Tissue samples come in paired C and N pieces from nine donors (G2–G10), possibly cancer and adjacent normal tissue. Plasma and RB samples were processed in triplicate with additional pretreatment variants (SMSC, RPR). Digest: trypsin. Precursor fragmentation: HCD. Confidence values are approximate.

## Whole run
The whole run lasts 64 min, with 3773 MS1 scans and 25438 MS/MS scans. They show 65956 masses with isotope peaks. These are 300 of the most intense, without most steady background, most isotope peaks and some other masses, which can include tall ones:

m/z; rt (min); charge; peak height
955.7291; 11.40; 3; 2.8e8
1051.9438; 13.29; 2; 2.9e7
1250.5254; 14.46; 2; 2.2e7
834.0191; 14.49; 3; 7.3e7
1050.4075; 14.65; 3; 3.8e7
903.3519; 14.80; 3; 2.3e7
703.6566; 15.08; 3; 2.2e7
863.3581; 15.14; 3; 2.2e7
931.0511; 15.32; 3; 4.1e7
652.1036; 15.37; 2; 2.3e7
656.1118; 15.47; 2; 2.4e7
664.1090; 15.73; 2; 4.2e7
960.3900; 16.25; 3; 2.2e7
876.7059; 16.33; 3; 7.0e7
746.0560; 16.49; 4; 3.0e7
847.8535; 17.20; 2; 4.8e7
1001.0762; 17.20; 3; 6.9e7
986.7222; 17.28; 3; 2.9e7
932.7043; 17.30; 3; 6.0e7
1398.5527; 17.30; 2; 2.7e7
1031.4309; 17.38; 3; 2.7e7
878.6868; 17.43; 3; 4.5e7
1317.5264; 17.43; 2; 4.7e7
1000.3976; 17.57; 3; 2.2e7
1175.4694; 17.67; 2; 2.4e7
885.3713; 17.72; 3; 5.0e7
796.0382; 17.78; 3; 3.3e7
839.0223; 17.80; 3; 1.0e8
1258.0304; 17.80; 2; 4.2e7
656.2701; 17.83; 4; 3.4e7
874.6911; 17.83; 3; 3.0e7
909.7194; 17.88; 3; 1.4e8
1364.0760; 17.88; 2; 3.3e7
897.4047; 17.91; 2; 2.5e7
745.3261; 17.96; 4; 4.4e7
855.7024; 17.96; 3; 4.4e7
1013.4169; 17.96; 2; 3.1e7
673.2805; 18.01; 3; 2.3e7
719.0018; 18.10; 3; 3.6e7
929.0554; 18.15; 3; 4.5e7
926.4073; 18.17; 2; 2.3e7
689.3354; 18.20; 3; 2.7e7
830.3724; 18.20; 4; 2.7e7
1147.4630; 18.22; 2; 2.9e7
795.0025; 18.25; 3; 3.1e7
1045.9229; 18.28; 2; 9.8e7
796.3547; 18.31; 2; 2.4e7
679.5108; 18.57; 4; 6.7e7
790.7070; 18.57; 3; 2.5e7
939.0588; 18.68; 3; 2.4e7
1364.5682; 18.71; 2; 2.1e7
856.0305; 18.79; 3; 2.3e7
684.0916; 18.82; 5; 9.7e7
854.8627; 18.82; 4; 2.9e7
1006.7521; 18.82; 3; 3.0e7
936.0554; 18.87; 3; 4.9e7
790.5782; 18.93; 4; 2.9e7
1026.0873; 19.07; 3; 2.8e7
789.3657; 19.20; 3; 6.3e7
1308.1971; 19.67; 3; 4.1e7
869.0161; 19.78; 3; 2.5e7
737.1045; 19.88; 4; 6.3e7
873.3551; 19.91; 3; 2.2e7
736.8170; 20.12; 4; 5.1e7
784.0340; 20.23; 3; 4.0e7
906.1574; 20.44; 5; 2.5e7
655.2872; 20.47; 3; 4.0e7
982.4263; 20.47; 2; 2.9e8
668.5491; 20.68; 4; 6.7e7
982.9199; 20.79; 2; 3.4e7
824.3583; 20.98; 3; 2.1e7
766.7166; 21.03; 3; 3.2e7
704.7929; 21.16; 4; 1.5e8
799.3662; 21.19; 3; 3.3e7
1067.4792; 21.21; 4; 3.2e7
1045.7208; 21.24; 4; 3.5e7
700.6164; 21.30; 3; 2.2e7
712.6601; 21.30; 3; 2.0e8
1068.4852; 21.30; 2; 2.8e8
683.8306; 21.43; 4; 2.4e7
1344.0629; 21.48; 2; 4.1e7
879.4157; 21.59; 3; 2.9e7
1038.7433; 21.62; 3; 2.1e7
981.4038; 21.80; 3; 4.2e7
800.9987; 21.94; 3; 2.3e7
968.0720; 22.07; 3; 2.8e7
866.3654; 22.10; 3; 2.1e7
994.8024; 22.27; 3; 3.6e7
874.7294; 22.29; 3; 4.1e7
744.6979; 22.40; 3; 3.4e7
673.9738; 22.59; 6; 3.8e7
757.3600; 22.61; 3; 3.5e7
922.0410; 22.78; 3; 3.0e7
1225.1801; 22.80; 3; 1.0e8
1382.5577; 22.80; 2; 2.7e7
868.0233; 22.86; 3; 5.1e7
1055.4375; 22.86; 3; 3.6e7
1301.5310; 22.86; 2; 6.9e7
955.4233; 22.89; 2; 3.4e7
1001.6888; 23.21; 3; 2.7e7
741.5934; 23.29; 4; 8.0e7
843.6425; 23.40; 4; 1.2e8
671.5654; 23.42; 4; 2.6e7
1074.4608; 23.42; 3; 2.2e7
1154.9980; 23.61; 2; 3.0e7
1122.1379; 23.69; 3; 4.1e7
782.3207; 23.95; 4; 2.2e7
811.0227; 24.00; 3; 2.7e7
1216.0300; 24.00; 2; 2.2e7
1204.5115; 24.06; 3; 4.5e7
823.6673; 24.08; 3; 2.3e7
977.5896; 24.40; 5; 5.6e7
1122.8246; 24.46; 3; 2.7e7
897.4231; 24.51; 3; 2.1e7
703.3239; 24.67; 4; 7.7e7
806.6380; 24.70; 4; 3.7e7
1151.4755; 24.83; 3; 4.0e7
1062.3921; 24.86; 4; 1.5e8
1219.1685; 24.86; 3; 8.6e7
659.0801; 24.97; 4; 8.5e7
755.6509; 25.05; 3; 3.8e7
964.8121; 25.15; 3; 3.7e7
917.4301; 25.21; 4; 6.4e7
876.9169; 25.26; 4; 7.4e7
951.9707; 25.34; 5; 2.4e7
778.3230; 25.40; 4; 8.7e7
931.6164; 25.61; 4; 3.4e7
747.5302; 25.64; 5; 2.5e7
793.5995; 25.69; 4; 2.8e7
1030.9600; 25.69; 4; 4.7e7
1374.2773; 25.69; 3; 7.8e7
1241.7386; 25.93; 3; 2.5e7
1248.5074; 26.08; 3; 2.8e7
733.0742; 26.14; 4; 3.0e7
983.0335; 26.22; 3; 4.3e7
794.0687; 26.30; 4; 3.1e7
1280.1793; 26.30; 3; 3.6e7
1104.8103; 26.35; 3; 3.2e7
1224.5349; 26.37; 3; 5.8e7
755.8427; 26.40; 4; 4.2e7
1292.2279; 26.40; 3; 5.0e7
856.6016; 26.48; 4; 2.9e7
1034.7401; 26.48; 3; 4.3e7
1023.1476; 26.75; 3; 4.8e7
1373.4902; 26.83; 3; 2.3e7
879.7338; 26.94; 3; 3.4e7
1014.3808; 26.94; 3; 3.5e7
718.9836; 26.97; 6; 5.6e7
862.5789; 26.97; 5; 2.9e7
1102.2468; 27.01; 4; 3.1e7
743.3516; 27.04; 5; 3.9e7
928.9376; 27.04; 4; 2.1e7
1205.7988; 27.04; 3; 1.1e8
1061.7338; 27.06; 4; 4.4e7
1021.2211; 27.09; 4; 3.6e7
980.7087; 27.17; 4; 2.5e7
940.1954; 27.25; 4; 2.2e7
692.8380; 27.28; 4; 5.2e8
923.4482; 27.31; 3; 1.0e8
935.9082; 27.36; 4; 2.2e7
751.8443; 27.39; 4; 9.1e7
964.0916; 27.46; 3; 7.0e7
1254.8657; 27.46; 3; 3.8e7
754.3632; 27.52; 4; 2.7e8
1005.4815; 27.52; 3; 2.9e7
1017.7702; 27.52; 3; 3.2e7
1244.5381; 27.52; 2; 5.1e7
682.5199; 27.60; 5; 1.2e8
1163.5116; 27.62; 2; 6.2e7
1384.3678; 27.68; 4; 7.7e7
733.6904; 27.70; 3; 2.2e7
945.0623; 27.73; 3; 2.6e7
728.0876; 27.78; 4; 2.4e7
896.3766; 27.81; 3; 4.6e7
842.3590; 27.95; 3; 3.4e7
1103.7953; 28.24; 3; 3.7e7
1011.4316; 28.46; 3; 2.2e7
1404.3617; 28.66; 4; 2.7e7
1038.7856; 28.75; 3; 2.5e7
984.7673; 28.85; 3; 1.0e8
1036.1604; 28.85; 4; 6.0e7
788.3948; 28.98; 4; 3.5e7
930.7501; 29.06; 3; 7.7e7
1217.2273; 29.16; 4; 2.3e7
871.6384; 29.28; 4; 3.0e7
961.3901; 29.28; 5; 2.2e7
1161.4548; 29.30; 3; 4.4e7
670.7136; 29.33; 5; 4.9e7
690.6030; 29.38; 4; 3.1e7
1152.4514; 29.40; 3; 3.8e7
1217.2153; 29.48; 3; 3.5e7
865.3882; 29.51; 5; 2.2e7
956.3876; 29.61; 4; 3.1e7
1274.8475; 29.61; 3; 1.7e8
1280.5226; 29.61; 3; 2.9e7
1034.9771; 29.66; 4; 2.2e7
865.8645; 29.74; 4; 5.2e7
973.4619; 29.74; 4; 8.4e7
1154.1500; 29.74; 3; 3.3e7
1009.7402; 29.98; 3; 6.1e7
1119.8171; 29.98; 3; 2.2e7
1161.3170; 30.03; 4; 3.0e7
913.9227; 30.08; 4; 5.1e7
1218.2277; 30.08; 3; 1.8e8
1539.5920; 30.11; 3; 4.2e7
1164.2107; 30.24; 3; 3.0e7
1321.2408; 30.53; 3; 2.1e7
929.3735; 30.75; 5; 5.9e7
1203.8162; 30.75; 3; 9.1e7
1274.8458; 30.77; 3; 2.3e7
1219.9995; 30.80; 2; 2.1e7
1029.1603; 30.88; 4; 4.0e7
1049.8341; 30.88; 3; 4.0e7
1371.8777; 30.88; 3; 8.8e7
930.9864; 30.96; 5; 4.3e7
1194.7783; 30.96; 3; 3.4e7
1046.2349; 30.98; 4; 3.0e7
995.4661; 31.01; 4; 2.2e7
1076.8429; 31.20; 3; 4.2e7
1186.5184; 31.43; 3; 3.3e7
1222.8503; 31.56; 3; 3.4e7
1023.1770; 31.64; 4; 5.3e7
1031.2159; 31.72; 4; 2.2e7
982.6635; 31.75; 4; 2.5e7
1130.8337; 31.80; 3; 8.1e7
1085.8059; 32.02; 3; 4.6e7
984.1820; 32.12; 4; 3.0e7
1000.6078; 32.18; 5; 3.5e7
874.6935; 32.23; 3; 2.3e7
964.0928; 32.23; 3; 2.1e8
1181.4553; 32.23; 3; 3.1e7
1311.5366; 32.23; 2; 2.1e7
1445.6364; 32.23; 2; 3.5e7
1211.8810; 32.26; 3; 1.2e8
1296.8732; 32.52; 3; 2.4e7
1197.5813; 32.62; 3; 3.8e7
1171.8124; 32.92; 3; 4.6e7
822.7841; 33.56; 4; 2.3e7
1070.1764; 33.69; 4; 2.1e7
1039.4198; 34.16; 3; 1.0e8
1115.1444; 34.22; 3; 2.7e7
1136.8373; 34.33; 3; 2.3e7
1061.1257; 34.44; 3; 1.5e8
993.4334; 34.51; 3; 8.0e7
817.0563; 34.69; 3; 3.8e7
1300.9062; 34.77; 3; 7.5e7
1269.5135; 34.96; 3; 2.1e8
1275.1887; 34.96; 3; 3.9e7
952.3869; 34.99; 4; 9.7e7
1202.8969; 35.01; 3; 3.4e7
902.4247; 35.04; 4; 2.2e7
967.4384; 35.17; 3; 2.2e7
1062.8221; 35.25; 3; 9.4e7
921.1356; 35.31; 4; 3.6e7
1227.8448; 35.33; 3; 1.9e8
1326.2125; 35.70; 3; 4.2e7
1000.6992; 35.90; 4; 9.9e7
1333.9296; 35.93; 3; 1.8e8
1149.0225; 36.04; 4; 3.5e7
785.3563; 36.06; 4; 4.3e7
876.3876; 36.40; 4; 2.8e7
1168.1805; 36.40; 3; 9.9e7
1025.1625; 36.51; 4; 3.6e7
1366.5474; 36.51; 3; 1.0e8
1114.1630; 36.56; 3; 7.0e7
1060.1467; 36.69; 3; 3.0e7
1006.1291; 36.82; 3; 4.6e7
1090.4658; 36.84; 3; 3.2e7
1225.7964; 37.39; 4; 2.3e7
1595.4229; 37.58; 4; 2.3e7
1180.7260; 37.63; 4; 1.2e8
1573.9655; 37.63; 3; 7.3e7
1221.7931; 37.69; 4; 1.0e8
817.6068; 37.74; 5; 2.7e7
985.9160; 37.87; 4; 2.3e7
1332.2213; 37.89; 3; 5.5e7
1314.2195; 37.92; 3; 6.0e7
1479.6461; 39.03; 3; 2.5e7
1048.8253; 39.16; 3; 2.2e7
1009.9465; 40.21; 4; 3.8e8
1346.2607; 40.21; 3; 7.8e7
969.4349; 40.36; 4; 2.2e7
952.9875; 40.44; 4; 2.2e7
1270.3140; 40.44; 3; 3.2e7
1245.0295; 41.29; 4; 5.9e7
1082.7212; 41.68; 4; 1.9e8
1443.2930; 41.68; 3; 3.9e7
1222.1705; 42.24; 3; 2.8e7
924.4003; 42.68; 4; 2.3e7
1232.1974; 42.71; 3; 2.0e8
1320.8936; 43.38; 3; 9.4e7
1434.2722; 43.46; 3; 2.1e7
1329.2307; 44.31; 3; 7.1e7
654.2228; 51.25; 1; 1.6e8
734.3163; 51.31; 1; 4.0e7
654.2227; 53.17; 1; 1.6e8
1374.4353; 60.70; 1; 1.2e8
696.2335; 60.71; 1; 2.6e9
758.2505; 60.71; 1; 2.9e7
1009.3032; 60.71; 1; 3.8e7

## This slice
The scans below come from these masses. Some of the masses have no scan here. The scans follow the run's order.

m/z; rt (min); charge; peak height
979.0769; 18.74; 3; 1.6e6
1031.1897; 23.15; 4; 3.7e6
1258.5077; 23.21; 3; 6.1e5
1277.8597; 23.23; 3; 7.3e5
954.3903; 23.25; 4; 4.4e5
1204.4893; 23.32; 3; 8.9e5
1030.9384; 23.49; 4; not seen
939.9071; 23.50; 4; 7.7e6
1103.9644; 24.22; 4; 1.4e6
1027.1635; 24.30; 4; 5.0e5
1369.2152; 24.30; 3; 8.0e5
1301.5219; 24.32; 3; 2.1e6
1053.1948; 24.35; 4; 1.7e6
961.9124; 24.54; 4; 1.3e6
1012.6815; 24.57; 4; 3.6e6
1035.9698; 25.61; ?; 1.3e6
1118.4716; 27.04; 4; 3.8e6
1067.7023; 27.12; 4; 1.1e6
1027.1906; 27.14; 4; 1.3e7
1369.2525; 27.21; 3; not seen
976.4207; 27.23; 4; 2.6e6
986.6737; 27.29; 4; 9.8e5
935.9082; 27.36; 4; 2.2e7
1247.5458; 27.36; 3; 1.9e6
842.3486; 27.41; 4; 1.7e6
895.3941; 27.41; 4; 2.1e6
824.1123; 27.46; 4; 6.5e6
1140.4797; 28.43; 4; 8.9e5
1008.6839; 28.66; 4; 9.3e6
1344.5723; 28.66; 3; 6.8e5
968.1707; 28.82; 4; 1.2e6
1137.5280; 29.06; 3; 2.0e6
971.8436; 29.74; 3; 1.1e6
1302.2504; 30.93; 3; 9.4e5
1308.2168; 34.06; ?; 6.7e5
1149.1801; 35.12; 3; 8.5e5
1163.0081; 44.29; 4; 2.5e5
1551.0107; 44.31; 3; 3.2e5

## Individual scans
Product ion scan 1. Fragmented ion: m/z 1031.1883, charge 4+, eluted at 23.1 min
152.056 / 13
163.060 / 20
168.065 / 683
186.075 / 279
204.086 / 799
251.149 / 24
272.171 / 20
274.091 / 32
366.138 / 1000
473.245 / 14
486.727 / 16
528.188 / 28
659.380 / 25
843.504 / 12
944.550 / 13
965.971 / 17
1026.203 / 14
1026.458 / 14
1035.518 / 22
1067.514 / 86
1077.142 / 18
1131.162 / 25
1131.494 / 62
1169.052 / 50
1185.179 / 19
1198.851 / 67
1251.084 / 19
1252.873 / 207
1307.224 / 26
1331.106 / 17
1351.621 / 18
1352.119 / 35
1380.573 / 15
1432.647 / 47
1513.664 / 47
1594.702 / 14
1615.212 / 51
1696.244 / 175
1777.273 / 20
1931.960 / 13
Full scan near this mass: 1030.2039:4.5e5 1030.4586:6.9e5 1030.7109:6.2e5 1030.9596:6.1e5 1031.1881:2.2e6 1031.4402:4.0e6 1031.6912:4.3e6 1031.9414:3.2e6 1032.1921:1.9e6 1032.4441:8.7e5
Assignment: IHM[+15.9949]DC[+57.0215]SNLTALATSKPR, glycosylated (about 2191 Da of glycan, composition uncertain), highly likely, 90%
Fragment ions: [(272.171, "y2"), (659.380, "y6"), (843.504, "y8"), (944.550, "y9"), (251.149, "b2"), (1513.664, "b14-H2O"), (168.065, "ox HexNAc-2H2O"), (186.075, "ox HexNAc-H2O"), (204.086, "ox HexNAc"), (366.138, "ox HexHexNAc"), (528.188, "ox Hex2HexNAc"), (965.971, "Y0^2+"), (1067.514, "Y1^2+"), (1169.052, "Y2^2+"), (1331.106, "Y4^2+")]

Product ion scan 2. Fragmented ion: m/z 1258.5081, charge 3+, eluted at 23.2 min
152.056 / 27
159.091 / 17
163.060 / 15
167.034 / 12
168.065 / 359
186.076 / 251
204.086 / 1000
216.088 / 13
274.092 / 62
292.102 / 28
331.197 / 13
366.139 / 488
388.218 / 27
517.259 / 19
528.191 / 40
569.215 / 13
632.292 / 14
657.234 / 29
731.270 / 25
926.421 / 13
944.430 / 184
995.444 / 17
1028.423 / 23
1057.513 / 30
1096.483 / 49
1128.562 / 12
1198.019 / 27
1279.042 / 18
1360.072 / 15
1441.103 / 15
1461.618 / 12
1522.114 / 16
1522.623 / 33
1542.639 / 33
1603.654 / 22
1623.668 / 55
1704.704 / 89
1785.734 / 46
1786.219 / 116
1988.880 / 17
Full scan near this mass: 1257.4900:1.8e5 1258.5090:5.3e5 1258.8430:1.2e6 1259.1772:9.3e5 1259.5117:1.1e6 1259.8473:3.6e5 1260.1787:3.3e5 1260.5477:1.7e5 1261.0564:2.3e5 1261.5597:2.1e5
Assignment: WNNTGC[+57.0215]QALPSQDEGPSK plus an N-glycan near 1785 Da; its composition is open, highly likely, 90%
Fragment ions: [(331.197, "y3"), (388.218, "y4"), (517.259, "y5"), (632.292, "y6"), (944.430, "y9"), (1057.513, "y10"), (926.421, "y9-H2O"), (1028.423, "b9-NH3"), (168.065, "ox HexNAc-2H2O"), (186.076, "ox HexNAc-H2O"), (204.086, "ox HexNAc"), (366.139, "ox HexHexNAc"), (528.191, "ox Hex2HexNAc"), (1096.483, "Y1^2+"), (1198.019, "Y2^2+"), (1279.042, "Y3^2+"), (1360.072, "Y4^2+"), (1441.103, "Y5^2+"), (1988.880, "Y0"), (159.091, "imm W")]

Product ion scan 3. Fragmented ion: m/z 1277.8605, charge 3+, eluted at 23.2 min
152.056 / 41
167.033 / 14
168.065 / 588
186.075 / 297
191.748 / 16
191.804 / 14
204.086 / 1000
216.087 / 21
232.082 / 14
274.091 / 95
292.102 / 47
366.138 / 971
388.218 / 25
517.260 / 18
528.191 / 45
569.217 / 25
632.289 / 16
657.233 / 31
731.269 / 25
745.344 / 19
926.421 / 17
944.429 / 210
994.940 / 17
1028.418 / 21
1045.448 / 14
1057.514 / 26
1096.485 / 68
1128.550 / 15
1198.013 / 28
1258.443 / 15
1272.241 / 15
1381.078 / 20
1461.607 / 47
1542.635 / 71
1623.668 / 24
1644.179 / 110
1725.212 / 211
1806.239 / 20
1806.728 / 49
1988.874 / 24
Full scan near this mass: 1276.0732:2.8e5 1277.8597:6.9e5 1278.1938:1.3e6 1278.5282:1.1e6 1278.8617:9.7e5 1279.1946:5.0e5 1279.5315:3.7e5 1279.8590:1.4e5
Assignment: WNNTGC[+57.0215]QALPSQDEGPSK carrying about 1841 Da of N-glycan of unsettled composition, taking the precursor as the M+2 isotope peak, highly likely, 90%
Fragment ions: [(388.218, "y4"), (517.260, "y5"), (632.289, "y6"), (944.429, "y9"), (1057.514, "y10"), (1128.550, "y11"), (1045.448, "b9"), (926.421, "y9-H2O"), (1028.418, "b9-NH3"), (168.065, "ox HexNAc-2H2O"), (186.075, "ox HexNAc-H2O"), (204.086, "ox HexNAc"), (274.091, "ox NeuAc-H2O"), (292.102, "ox NeuAc"), (366.138, "ox HexHexNAc"), (528.191, "ox Hex2HexNAc"), (657.233, "ox HexHexNAcNeuAc"), (994.940, "Y0^2+"), (1096.485, "Y1^2+"), (1198.013, "Y2^2+"), (1988.874, "Y0")]

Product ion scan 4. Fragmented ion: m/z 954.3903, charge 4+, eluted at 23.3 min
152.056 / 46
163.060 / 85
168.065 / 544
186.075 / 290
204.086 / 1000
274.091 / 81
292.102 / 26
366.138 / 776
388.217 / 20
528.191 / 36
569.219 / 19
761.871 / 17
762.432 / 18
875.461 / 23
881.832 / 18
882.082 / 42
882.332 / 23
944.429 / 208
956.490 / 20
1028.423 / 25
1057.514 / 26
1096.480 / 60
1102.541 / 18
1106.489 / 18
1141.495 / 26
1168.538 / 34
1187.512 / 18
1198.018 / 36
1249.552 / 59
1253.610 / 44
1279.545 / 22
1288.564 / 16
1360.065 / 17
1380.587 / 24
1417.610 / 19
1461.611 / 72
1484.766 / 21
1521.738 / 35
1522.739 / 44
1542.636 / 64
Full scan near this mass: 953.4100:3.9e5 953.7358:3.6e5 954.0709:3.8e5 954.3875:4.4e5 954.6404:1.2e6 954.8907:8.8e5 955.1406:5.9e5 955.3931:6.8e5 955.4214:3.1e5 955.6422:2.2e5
Assignment: none found

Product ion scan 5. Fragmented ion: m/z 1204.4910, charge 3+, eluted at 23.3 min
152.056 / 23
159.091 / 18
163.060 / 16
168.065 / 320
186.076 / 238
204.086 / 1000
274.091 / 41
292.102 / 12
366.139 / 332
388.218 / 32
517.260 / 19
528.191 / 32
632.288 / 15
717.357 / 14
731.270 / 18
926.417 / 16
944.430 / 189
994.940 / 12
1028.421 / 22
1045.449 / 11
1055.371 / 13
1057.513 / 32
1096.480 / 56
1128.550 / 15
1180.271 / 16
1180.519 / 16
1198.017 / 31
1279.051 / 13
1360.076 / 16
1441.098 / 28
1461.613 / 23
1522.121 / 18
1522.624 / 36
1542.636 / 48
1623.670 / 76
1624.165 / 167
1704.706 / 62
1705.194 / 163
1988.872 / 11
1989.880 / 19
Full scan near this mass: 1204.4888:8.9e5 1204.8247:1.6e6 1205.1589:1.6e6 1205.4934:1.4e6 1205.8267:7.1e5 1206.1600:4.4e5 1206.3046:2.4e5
Assignment: WNNTGC[+57.0215]QALPSQDEGPSK plus an N-glycan near 1623 Da; its composition is open, highly likely, 90%
Fragment ions: [(388.218, "y4"), (517.260, "y5"), (632.288, "y6"), (944.430, "y9"), (1057.513, "y10"), (1128.550, "y11"), (1045.449, "b9"), (926.417, "y9-H2O"), (1028.421, "b9-NH3"), (168.065, "ox HexNAc-2H2O"), (186.076, "ox HexNAc-H2O"), (204.086, "ox HexNAc"), (366.139, "ox HexHexNAc"), (528.191, "ox Hex2HexNAc"), (994.940, "Y0^2+"), (1096.480, "Y1^2+"), (1198.017, "Y2^2+"), (1279.051, "Y3^2+"), (1360.076, "Y4^2+"), (1441.098, "Y5^2+"), (1988.872, "Y0"), (159.091, "imm W"), (1989.880, "Y0 isotope")]

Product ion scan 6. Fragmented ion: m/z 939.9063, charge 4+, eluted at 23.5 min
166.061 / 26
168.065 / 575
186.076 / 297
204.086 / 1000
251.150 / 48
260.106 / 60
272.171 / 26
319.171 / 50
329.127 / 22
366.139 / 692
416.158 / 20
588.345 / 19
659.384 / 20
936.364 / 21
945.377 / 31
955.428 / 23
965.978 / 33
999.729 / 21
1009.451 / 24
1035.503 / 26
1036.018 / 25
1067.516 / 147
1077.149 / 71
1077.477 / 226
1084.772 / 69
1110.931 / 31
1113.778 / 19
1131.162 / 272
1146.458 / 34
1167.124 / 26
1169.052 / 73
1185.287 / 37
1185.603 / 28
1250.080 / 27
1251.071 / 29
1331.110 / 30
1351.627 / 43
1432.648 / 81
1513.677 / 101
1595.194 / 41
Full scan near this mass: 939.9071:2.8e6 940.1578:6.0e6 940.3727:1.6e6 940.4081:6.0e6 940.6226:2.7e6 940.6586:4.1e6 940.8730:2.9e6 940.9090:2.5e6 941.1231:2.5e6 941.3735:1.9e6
Assignment: IHM[+15.9949]DC[+57.0215]SN[+1825.6610]LTALATSKPR, highly likely, 90%
Fragment ions: [(272.171, "y2"), (588.345, "y5"), (659.384, "y6"), (251.150, "b2"), (1513.677, "b14-H2O"), (168.065, "ox HexNAc-2H2O"), (186.076, "ox HexNAc-H2O"), (204.086, "ox HexNAc"), (366.139, "ox HexHexNAc"), (965.978, "Y0^2+"), (1067.516, "Y1^2+"), (1169.052, "Y2^2+"), (1250.080, "Y3^2+"), (1331.110, "Y4^2+")]

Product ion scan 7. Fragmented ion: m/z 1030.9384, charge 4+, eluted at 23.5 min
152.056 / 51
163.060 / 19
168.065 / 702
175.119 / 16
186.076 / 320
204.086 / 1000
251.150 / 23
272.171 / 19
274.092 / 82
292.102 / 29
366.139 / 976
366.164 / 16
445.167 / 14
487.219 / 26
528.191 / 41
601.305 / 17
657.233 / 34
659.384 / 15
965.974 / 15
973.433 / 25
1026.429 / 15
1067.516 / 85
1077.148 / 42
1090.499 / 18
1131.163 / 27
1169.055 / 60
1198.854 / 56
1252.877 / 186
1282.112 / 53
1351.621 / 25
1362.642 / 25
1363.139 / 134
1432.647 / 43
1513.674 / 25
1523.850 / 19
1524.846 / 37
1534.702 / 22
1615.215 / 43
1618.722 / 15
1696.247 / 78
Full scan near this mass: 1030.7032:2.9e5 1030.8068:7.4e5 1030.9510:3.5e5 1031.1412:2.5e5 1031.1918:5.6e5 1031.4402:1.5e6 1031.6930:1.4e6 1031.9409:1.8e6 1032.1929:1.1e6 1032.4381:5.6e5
Assignment: IHM[+15.9949]DC[+57.0215]SNLTALATSKPR, glycosylated (about 2190 Da of glycan, composition uncertain), highly likely, 90%
Fragment ions: [(175.119, "y1"), (272.171, "y2"), (659.384, "y6"), (251.150, "b2"), (1513.674, "b14-H2O"), (168.065, "ox HexNAc-2H2O"), (186.076, "ox HexNAc-H2O"), (204.086, "ox HexNAc"), (274.092, "ox NeuAc-H2O"), (292.102, "ox NeuAc"), (366.139, "ox HexHexNAc"), (528.191, "ox Hex2HexNAc"), (657.233, "ox HexHexNAcNeuAc"), (965.974, "Y0^2+"), (1067.516, "Y1^2+"), (1169.055, "Y2^2+")]

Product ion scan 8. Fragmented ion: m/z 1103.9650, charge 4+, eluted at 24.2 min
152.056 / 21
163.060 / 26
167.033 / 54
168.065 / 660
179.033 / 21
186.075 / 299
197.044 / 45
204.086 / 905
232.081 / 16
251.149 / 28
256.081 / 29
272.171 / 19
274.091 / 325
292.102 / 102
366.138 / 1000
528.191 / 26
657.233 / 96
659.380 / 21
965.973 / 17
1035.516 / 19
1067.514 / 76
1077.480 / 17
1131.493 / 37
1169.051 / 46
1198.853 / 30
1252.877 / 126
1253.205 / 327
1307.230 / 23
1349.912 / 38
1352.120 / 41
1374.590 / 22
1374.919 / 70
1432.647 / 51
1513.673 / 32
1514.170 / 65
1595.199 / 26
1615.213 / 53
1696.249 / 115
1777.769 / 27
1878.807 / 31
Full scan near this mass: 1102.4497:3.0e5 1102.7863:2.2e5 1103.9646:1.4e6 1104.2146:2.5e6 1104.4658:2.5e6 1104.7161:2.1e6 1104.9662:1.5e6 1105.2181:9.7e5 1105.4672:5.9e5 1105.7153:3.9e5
Assignment: unidentified

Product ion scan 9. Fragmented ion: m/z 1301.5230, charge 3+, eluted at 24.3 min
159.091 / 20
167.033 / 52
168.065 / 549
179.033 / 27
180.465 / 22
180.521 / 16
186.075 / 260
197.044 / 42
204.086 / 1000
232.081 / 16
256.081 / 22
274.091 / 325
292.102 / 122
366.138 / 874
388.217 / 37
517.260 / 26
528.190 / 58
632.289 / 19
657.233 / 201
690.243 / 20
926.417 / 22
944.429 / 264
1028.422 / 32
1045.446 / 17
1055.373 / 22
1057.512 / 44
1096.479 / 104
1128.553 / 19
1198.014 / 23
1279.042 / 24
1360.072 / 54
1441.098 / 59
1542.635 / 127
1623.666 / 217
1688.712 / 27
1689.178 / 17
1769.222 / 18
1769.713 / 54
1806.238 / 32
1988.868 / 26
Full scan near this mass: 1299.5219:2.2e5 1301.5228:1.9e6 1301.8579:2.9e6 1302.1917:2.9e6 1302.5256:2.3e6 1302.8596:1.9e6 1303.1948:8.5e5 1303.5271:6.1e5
Assignment: WN[+1913.6770]NTGC[+57.0215]QALPSQDEGPSK, highly likely, 90%
Fragment ions: [(388.217, "y4"), (517.260, "y5"), (632.289, "y6"), (944.429, "y9"), (1057.512, "y10"), (1128.553, "y11"), (1045.446, "b9"), (926.417, "y9-H2O"), (1028.422, "b9-NH3"), (168.065, "ox HexNAc-2H2O"), (186.075, "ox HexNAc-H2O"), (204.086, "ox HexNAc"), (274.091, "ox NeuAc-H2O"), (292.102, "ox NeuAc"), (366.138, "ox HexHexNAc"), (528.190, "ox Hex2HexNAc"), (657.233, "ox HexHexNAcNeuAc"), (1096.479, "Y1^2+"), (1198.014, "Y2^2+"), (1279.042, "Y3^2+"), (1360.072, "Y4^2+"), (1441.098, "Y5^2+"), (1988.868, "Y0"), (159.091, "imm W")]

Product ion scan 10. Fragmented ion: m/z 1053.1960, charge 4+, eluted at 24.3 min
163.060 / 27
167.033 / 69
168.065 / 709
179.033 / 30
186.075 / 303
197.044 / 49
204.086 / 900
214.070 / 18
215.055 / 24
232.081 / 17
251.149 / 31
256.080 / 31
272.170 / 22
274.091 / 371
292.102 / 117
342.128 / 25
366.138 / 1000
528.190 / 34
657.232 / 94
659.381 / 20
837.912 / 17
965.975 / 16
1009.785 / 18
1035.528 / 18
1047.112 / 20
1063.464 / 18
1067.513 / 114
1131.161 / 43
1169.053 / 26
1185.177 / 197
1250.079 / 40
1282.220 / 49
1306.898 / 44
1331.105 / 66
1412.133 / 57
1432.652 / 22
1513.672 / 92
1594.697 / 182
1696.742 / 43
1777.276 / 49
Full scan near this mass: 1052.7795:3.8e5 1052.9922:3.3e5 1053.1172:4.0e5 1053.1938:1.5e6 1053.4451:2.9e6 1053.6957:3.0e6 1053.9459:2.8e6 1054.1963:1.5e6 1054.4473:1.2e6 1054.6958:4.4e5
Assignment: no peptide assigned

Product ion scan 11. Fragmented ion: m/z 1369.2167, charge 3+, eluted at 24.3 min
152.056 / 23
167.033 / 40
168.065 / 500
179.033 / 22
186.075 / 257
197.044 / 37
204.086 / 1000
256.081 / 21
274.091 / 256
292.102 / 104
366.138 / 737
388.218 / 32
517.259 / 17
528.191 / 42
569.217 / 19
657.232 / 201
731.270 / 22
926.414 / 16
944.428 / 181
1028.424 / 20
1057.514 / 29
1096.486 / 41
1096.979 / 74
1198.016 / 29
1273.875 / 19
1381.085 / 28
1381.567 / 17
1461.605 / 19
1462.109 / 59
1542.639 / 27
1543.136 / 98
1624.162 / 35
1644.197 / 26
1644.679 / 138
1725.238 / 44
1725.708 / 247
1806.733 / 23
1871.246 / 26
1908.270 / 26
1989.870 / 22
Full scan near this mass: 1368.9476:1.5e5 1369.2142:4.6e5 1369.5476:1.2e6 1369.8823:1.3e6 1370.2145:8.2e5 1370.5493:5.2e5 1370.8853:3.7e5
Assignment: WN[+2116.7564]NTGC[+57.0215]QALPSQDEGPSK, highly likely, 90%
Fragment ions: [(388.218, "y4"), (517.259, "y5"), (944.428, "y9"), (1057.514, "y10"), (926.414, "y9-H2O"), (1028.424, "b9-NH3"), (168.065, "ox HexNAc-2H2O"), (186.075, "ox HexNAc-H2O"), (204.086, "ox HexNAc"), (274.091, "ox NeuAc-H2O"), (292.102, "ox NeuAc"), (366.138, "ox HexHexNAc"), (528.191, "ox Hex2HexNAc"), (657.232, "ox HexHexNAcNeuAc"), (1096.486, "Y1^2+"), (1198.016, "Y2^2+"), (1096.979, "Y1^2+ isotope")]

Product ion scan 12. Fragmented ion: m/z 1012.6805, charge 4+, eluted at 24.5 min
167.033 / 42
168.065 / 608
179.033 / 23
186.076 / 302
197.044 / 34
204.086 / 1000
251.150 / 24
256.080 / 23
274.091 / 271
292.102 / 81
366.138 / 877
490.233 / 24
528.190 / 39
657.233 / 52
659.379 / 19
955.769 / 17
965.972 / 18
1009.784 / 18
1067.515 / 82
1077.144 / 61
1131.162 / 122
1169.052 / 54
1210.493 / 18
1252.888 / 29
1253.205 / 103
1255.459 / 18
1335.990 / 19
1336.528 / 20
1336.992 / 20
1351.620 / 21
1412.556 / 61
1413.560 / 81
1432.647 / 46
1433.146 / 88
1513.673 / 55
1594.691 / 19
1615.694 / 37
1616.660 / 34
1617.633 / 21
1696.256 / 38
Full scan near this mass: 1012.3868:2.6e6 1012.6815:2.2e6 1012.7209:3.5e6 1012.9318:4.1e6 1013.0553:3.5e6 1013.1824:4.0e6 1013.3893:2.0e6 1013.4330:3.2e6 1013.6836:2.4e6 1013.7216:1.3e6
Assignment: not identified

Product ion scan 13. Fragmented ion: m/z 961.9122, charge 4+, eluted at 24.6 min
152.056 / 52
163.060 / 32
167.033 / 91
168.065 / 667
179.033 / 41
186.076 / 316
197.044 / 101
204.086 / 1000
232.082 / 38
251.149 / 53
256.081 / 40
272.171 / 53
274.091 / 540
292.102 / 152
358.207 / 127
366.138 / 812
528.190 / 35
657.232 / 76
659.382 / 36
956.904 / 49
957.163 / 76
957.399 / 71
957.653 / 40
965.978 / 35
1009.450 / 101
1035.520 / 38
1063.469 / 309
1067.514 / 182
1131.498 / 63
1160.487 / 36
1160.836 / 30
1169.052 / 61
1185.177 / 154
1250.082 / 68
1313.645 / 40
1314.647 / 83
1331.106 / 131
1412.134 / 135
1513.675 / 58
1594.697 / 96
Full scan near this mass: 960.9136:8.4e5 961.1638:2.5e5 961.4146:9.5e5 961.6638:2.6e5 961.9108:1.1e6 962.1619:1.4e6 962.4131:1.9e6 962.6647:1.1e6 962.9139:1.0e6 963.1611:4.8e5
Assignment: not identified

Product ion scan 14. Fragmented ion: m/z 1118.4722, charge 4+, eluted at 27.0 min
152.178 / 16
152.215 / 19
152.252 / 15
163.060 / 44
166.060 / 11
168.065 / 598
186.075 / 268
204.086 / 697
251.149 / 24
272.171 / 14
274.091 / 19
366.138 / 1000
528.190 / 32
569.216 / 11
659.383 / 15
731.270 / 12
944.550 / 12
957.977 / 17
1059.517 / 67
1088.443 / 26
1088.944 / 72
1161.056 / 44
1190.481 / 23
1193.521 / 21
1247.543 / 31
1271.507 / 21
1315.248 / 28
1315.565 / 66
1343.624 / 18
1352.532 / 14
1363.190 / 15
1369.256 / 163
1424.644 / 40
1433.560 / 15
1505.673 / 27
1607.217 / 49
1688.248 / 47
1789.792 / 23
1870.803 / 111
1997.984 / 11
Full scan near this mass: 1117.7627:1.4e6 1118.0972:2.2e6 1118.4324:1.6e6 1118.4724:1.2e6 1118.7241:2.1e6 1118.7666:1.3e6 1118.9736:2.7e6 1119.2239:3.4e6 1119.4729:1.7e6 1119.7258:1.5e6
Assignment: IHMDC[+57.0215]SN[+2555.9254]LTALATSKPR, highly likely, 90%
Fragment ions: [(272.171, "y2"), (659.383, "y6"), (944.550, "y9"), (251.149, "b2"), (168.065, "ox HexNAc-2H2O"), (186.075, "ox HexNAc-H2O"), (204.086, "ox HexNAc"), (366.138, "ox HexHexNAc"), (528.190, "ox Hex2HexNAc"), (957.977, "Y0^2+"), (1059.517, "Y1^2+"), (1161.056, "Y2^2+")]

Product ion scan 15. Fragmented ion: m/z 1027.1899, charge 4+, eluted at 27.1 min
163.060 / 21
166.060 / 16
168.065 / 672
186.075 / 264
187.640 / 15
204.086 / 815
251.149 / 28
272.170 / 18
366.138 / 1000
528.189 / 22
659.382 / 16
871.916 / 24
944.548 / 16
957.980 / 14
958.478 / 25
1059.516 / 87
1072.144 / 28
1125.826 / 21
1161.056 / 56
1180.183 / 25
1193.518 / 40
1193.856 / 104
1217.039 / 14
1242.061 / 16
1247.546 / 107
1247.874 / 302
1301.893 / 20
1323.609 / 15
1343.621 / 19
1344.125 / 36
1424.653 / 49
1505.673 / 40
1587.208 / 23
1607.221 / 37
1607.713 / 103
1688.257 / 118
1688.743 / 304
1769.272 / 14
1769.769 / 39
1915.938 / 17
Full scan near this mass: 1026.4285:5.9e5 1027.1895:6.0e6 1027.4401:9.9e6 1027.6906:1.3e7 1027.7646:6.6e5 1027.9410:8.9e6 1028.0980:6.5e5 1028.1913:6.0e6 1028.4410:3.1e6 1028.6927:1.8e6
Assignment: IHMDC[+57.0215]SN[+2190.7932]LTALATSKPR, highly likely, 90%
Fragment ions: [(272.170, "y2"), (659.382, "y6"), (944.548, "y9"), (251.149, "b2"), (168.065, "ox HexNAc-2H2O"), (186.075, "ox HexNAc-H2O"), (204.086, "ox HexNAc"), (366.138, "ox HexHexNAc"), (528.189, "ox Hex2HexNAc"), (957.980, "Y0^2+"), (1059.516, "Y1^2+"), (1161.056, "Y2^2+"), (1242.061, "Y3^2+"), (958.478, "Y0^2+ isotope")]

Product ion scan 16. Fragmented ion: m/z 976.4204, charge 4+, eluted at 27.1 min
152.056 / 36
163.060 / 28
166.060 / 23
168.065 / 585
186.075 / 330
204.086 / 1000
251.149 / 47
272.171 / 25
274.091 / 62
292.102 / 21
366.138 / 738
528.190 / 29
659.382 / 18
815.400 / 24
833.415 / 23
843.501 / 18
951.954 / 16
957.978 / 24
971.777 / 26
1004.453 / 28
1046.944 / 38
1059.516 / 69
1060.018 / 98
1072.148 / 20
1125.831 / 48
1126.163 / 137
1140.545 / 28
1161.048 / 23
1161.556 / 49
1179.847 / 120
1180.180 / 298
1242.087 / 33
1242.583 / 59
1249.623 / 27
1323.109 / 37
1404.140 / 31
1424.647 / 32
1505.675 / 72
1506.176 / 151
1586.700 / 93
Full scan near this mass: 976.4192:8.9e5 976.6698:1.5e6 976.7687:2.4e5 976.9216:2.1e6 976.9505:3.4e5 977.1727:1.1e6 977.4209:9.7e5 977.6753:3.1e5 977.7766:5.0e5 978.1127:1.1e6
Assignment: IHMDC[+57.0215]SNLTALATSKPR carrying about 1988 Da of N-glycan of unsettled composition, highly likely, 90%
Fragment ions: [(272.171, "y2"), (659.382, "y6"), (843.501, "y8"), (251.149, "b2"), (168.065, "ox HexNAc-2H2O"), (186.075, "ox HexNAc-H2O"), (204.086, "ox HexNAc"), (366.138, "ox HexHexNAc"), (528.190, "ox Hex2HexNAc"), (957.978, "Y0^2+"), (1059.516, "Y1^2+"), (1161.048, "Y2^2+"), (1242.087, "Y3^2+"), (1323.109, "Y4^2+"), (1404.140, "Y5^2+"), (1060.018, "Y1^2+ isotope"), (1161.556, "Y2^2+ isotope"), (1242.583, "Y3^2+ isotope")]

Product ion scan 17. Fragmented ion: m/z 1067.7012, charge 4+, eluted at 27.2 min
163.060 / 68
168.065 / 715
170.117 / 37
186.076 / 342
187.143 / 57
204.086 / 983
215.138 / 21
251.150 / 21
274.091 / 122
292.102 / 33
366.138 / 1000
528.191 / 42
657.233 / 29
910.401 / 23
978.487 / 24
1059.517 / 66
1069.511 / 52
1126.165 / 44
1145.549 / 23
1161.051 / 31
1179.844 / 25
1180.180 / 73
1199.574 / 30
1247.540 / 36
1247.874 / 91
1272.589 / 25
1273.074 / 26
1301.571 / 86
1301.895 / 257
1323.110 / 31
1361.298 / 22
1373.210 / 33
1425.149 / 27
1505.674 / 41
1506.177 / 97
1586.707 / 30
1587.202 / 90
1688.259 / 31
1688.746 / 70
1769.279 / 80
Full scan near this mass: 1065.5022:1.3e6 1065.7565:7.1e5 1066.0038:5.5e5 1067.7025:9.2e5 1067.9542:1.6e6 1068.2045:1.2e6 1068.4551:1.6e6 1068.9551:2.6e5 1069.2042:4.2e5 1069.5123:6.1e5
Assignment: unassigned

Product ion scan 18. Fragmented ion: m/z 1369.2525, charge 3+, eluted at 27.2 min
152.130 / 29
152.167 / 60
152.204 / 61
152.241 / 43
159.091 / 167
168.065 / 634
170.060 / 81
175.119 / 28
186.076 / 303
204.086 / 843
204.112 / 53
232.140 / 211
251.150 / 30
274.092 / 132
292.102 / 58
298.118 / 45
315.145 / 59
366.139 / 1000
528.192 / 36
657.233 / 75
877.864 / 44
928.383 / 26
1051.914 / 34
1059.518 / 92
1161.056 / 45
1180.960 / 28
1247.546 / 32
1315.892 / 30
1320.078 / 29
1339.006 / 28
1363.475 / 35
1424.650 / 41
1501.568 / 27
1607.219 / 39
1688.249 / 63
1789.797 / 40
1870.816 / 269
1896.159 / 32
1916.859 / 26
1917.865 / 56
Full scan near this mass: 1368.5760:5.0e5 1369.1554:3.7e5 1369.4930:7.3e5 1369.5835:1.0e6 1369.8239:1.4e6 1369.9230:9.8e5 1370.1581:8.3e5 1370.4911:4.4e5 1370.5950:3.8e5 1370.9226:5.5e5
Assignment: no peptide assigned

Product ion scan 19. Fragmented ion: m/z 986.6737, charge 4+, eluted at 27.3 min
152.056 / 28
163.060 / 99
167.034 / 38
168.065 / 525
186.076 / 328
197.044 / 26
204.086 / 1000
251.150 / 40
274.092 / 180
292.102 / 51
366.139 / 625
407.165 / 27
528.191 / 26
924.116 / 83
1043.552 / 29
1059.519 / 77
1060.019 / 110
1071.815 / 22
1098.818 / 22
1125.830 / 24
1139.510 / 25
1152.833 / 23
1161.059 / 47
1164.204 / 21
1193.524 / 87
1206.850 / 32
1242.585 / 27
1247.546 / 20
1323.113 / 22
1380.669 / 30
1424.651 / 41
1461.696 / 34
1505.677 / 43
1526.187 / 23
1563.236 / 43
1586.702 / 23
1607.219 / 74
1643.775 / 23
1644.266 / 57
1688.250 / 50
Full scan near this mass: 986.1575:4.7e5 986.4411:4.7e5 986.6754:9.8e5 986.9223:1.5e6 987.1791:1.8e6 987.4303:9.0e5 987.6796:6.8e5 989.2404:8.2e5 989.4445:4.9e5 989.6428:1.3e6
Assignment: no confident match

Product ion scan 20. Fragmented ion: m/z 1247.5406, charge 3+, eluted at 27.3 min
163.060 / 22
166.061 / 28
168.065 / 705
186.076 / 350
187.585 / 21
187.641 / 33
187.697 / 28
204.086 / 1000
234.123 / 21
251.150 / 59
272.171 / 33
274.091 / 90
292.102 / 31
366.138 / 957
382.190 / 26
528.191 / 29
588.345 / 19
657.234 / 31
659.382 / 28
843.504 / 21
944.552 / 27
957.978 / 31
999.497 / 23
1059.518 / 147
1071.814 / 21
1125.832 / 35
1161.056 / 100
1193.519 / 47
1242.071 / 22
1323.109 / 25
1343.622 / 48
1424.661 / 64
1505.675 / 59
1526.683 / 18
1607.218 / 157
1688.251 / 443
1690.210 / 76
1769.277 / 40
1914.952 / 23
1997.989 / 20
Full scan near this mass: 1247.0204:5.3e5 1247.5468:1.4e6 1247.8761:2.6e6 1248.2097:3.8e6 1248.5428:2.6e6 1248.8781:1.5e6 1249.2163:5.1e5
Assignment: IHMDC[+57.0215]SNLTALATSKPR carrying about 1826 Da of N-glycan of unsettled composition, highly likely, 90%
Fragment ions: [(272.171, "y2"), (588.345, "y5"), (659.382, "y6"), (843.504, "y8"), (944.552, "y9"), (251.150, "b2"), (382.190, "b3"), (168.065, "ox HexNAc-2H2O"), (186.076, "ox HexNAc-H2O"), (204.086, "ox HexNAc"), (366.138, "ox HexHexNAc"), (528.191, "ox Hex2HexNAc"), (957.978, "Y0^2+"), (1059.518, "Y1^2+"), (1161.056, "Y2^2+"), (1323.109, "Y4^2+"), (1914.952, "Y0")]

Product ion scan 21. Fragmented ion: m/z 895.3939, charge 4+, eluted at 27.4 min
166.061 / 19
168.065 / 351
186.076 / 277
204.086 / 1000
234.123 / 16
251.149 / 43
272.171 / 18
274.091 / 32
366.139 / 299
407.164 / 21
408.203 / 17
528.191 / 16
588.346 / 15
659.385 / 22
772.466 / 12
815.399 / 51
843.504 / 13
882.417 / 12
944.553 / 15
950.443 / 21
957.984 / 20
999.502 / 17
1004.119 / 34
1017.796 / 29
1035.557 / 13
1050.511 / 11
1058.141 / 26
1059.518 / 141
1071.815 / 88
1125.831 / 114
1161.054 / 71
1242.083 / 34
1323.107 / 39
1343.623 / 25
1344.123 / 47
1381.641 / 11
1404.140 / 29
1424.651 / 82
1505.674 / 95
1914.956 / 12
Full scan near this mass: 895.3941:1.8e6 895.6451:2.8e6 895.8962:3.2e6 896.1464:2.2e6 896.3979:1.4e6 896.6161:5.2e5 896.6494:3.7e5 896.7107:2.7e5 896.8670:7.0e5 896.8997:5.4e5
Assignment: IHMDC[+57.0215]SNLTALATSKPR plus an N-glycan near 1664 Da; its composition is open, highly likely, 90%
Fragment ions: [(272.171, "y2"), (588.346, "y5"), (659.385, "y6"), (772.466, "y7"), (843.504, "y8"), (944.553, "y9"), (251.149, "b2"), (168.065, "ox HexNAc-2H2O"), (186.076, "ox HexNAc-H2O"), (204.086, "ox HexNAc"), (366.139, "ox HexHexNAc"), (528.191, "ox Hex2HexNAc"), (882.417, "Y4^3+"), (957.984, "Y0^2+"), (1059.518, "Y1^2+"), (1161.054, "Y2^2+"), (1242.083, "Y3^2+"), (1323.107, "Y4^2+"), (1404.140, "Y5^2+"), (1914.956, "Y0")]

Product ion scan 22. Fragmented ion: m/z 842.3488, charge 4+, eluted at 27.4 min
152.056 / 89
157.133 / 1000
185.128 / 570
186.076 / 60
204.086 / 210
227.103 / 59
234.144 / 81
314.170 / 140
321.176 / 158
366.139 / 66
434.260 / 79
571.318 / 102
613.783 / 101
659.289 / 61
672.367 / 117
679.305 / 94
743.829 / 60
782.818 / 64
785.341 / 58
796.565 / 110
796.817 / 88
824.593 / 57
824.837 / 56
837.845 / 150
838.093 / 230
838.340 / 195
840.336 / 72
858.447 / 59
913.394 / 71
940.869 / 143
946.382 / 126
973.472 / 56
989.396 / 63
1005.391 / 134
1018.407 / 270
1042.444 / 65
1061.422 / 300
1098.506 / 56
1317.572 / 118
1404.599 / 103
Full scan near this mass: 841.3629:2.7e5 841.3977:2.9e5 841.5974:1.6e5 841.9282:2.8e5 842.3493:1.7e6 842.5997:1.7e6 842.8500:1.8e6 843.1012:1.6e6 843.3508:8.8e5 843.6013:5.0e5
Assignment: ALESEGRPEEQMESDNC[+57.0215]SGGDDDWTHLSSK, almost certain, 99%
Fragment ions: [(234.144, "y2"), (321.176, "y3"), (434.260, "y4"), (571.318, "y5"), (672.367, "y6"), (858.447, "y7"), (973.472, "y8"), (1317.572, "y12"), (659.289, "y12^2+"), (1404.599, "y13"), (782.818, "y14^2+"), (940.869, "y17^2+"), (1005.391, "y18^2+"), (946.382, "y25^3+"), (989.396, "y26^3+"), (1018.407, "y27^3+"), (1061.422, "y28^3+"), (824.593, "y29^4+"), (185.128, "b2"), (314.170, "b3"), (1098.506, "b10"), (613.783, "b11^2+"), (679.305, "b12^2+"), (743.829, "b13^2+"), (157.133, "a2"), (837.845, "prec-H2O^4+"), (838.093, "prec-NH3^4+"), (227.103, "internal-PE"), (824.837, "y29^4+ isotope"), (838.340, "prec-NH3^4+ isotope")]

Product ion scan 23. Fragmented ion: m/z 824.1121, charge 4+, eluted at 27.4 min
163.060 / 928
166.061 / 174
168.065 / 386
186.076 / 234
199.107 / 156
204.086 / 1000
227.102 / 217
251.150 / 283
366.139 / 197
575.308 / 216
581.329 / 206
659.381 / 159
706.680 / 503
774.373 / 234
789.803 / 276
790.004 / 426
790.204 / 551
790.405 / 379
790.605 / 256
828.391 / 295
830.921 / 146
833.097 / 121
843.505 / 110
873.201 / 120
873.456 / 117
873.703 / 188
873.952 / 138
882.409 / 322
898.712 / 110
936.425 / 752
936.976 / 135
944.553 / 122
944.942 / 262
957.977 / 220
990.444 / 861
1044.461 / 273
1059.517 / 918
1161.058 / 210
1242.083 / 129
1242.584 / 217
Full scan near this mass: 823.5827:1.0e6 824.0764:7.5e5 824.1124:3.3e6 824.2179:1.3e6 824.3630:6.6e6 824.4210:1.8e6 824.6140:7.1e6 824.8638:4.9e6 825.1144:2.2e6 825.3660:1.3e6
Assignment: IHMDC[+57.0215]SN[+1378.4757]LTALATSKPR, highly likely, 90%
Fragment ions: [(659.381, "y6"), (843.505, "y8"), (944.553, "y9"), (251.150, "b2"), (168.065, "ox HexNAc-2H2O"), (186.076, "ox HexNAc-H2O"), (204.086, "ox HexNAc"), (366.139, "ox HexHexNAc"), (706.680, "Y1^3+"), (774.373, "Y2^3+"), (828.391, "Y3^3+"), (882.409, "Y4^3+"), (936.425, "Y5^3+"), (957.977, "Y0^2+"), (1059.517, "Y1^2+"), (1161.058, "Y2^2+"), (1242.083, "Y3^2+"), (1242.584, "Y3^2+ isotope")]

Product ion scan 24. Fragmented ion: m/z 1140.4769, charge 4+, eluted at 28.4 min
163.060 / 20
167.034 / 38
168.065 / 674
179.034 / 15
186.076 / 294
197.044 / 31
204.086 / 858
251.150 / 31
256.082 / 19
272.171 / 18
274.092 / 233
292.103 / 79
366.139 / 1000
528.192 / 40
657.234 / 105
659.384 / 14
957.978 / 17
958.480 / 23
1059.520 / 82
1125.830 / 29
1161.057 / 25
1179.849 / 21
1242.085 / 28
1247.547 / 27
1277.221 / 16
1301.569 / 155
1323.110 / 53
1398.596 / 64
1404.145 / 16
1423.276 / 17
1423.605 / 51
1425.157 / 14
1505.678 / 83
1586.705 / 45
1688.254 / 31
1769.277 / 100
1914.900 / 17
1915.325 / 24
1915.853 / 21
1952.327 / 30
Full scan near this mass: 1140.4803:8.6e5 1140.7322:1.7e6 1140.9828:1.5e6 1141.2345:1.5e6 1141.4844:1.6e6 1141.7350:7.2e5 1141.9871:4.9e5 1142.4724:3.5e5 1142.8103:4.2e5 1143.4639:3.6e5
Assignment: unidentified

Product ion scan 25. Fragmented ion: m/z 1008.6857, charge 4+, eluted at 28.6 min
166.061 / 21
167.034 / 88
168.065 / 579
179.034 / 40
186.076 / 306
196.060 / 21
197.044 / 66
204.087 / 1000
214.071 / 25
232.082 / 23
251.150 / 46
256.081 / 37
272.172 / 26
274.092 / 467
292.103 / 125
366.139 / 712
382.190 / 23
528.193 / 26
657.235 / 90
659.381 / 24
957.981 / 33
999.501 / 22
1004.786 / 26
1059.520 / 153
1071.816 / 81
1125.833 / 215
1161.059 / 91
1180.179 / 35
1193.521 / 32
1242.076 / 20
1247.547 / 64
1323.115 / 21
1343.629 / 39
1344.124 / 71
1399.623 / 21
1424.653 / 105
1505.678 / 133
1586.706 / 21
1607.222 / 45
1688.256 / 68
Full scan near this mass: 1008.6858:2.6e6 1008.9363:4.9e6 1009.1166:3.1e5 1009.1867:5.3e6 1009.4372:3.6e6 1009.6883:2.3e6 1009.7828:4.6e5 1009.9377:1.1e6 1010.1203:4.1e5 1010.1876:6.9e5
Assignment: IHMDC[+57.0215]SN[+2116.7564]LTALATSKPR, highly likely, 90%
Fragment ions: [(272.172, "y2"), (659.381, "y6"), (251.150, "b2"), (382.190, "b3"), (168.065, "ox HexNAc-2H2O"), (186.076, "ox HexNAc-H2O"), (204.087, "ox HexNAc"), (274.092, "ox NeuAc-H2O"), (292.103, "ox NeuAc"), (366.139, "ox HexHexNAc"), (528.193, "ox Hex2HexNAc"), (657.235, "ox HexHexNAcNeuAc"), (957.981, "Y0^2+"), (1059.520, "Y1^2+"), (1161.059, "Y2^2+"), (1242.076, "Y3^2+"), (1323.115, "Y4^2+")]

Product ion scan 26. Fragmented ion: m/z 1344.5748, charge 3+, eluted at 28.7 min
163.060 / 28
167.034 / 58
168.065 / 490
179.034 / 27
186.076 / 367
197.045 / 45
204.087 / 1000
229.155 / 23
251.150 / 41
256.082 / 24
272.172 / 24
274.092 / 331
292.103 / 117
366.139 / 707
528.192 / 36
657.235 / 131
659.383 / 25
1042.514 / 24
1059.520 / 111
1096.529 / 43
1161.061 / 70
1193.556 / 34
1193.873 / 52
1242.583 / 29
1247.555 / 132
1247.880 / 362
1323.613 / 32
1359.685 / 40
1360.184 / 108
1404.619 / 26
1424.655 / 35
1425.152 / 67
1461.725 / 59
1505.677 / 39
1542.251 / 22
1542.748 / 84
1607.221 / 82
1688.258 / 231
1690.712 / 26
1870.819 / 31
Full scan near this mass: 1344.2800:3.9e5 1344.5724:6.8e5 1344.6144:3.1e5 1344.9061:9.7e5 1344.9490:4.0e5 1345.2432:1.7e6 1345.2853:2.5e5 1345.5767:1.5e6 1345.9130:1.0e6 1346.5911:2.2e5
Assignment: no peptide assigned

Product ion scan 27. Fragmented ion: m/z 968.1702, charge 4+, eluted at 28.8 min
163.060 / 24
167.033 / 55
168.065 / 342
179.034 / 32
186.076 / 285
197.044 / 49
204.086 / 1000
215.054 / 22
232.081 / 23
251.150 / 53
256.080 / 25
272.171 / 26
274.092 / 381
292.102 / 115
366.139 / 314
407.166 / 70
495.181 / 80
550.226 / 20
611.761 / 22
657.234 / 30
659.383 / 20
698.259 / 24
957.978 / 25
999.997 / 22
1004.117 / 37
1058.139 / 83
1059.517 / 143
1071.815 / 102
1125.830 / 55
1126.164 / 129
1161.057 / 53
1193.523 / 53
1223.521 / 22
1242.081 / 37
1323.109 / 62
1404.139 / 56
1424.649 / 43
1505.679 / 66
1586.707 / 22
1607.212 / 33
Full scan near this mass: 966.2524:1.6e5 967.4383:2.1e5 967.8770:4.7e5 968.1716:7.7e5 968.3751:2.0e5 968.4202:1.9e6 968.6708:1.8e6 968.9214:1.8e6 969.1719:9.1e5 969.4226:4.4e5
Assignment: unidentified

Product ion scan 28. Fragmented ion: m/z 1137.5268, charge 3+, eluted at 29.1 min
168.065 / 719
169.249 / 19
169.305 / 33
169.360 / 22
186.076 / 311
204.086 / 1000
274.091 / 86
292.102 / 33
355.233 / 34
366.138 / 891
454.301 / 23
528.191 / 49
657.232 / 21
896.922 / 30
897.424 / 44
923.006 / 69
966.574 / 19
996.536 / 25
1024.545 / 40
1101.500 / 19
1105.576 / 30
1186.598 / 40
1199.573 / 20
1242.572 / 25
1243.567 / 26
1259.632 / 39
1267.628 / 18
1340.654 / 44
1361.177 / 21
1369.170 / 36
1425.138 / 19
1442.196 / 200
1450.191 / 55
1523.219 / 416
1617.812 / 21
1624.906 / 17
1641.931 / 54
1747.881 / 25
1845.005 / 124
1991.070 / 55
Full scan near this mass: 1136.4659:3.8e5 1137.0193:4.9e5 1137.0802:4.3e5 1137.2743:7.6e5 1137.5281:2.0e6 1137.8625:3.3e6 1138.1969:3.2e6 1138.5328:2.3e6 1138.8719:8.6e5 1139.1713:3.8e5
Assignment: LLQVVYLHSNNITK with an N-glycan of about 1769 Da, composition not settled, highly likely, 90%
Fragment ions: [(355.233, "b3"), (454.301, "b4"), (966.574, "b8"), (168.065, "ox HexNAc-2H2O"), (186.076, "ox HexNAc-H2O"), (204.086, "ox HexNAc"), (366.138, "ox HexHexNAc"), (528.191, "ox Hex2HexNAc"), (923.006, "Y1^2+"), (1024.545, "Y2^2+"), (1105.576, "Y3^2+"), (1186.598, "Y4^2+"), (1267.628, "Y5^2+"), (1641.931, "Y0"), (1845.005, "Y1"), (1991.070, "Y1+Fuc")]

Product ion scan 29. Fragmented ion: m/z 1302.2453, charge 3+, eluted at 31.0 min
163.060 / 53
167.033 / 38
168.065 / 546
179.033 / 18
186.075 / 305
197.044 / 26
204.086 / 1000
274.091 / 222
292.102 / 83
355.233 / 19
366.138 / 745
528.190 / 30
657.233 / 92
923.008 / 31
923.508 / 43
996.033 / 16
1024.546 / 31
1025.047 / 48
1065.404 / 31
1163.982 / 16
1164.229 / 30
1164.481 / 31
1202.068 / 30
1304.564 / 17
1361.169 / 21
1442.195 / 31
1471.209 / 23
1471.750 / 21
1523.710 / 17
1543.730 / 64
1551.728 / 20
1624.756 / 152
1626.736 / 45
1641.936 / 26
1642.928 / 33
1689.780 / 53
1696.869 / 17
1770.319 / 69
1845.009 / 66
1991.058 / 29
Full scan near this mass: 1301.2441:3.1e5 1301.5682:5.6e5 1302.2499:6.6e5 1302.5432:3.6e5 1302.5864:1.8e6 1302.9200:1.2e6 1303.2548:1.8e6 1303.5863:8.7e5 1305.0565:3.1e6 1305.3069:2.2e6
Assignment: unknown

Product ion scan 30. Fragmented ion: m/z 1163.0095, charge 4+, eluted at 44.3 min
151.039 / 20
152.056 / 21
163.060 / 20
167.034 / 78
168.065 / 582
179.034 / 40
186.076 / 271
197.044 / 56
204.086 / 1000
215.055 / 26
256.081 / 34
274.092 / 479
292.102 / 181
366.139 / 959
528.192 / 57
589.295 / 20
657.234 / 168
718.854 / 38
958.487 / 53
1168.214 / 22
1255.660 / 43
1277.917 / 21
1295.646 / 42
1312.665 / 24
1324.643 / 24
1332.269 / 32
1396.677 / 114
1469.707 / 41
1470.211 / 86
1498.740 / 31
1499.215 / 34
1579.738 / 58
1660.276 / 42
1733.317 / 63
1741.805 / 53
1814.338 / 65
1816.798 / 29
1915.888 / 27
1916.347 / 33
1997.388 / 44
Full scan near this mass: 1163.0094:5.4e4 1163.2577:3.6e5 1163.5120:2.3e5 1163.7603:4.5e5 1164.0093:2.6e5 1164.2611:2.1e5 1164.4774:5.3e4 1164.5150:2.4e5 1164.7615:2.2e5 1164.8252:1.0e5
Assignment: no confident match

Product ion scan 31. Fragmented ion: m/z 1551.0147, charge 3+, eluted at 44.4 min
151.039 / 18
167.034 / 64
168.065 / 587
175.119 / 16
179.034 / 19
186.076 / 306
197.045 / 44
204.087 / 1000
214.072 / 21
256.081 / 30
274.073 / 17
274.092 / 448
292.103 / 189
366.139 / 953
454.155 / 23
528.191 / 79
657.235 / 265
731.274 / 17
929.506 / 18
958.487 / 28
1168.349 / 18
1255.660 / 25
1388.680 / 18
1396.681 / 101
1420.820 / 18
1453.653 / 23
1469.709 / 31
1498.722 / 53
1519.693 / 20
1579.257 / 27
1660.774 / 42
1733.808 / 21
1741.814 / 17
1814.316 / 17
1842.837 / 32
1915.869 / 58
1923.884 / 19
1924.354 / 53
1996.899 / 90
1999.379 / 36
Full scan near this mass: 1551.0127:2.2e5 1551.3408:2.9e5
Assignment: unknown

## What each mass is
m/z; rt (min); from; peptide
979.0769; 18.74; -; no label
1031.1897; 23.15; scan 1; IHM[+15.9949]DC[+57.0215]SNLTALATSKPR carrying about 2191 Da of N-glycan of unsettled composition
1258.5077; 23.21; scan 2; WNNTGC[+57.0215]QALPSQDEGPSK, glycosylated (about 1785 Da of glycan, composition uncertain)
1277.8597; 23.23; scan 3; WNNTGC[+57.0215]QALPSQDEGPSK plus an N-glycan near 1841 Da; its composition is open, taking the precursor as the M+2 isotope peak
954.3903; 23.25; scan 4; no label
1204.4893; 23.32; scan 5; WNNTGC[+57.0215]QALPSQDEGPSK carrying about 1623 Da of N-glycan of unsettled composition
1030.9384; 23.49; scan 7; IHM[+15.9949]DC[+57.0215]SNLTALATSKPR plus an N-glycan near 2190 Da; its composition is open
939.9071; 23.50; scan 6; IHM[+15.9949]DC[+57.0215]SN[+1825.6610]LTALATSKPR
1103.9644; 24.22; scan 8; no label
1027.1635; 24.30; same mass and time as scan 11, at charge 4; WN[+2116.7564]NTGC[+57.0215]QALPSQDEGPSK
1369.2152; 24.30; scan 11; WN[+2116.7564]NTGC[+57.0215]QALPSQDEGPSK
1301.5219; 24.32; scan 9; WN[+1913.6770]NTGC[+57.0215]QALPSQDEGPSK
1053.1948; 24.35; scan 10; no label
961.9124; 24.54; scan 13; no label
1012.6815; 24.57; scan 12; no label
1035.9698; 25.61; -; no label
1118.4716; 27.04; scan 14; IHMDC[+57.0215]SN[+2555.9254]LTALATSKPR
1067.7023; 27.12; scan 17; no label
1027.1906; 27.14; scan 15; IHMDC[+57.0215]SN[+2190.7932]LTALATSKPR
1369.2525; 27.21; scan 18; no label
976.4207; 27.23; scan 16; IHMDC[+57.0215]SNLTALATSKPR carrying about 1988 Da of N-glycan of unsettled composition
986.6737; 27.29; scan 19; no label
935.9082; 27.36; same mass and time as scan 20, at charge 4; IHMDC[+57.0215]SNLTALATSKPR, glycosylated (about 1826 Da of glycan, composition uncertain)
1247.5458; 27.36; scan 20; IHMDC[+57.0215]SNLTALATSKPR with an N-glycan of about 1826 Da, composition not settled
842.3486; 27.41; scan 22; ALESEGRPEEQMESDNC[+57.0215]SGGDDDWTHLSSK
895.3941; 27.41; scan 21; IHMDC[+57.0215]SNLTALATSKPR, glycosylated (about 1664 Da of glycan, composition uncertain)
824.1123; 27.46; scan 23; IHMDC[+57.0215]SN[+1378.4757]LTALATSKPR
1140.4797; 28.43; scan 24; no label
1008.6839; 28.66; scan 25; IHMDC[+57.0215]SN[+2116.7564]LTALATSKPR
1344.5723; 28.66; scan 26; no label
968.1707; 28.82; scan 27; no label
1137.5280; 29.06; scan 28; LLQVVYLHSNNITK carrying about 1769 Da of N-glycan of unsettled composition
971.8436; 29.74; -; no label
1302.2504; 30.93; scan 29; no label
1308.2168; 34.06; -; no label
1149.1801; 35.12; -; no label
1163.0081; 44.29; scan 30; no label
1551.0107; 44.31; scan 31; no label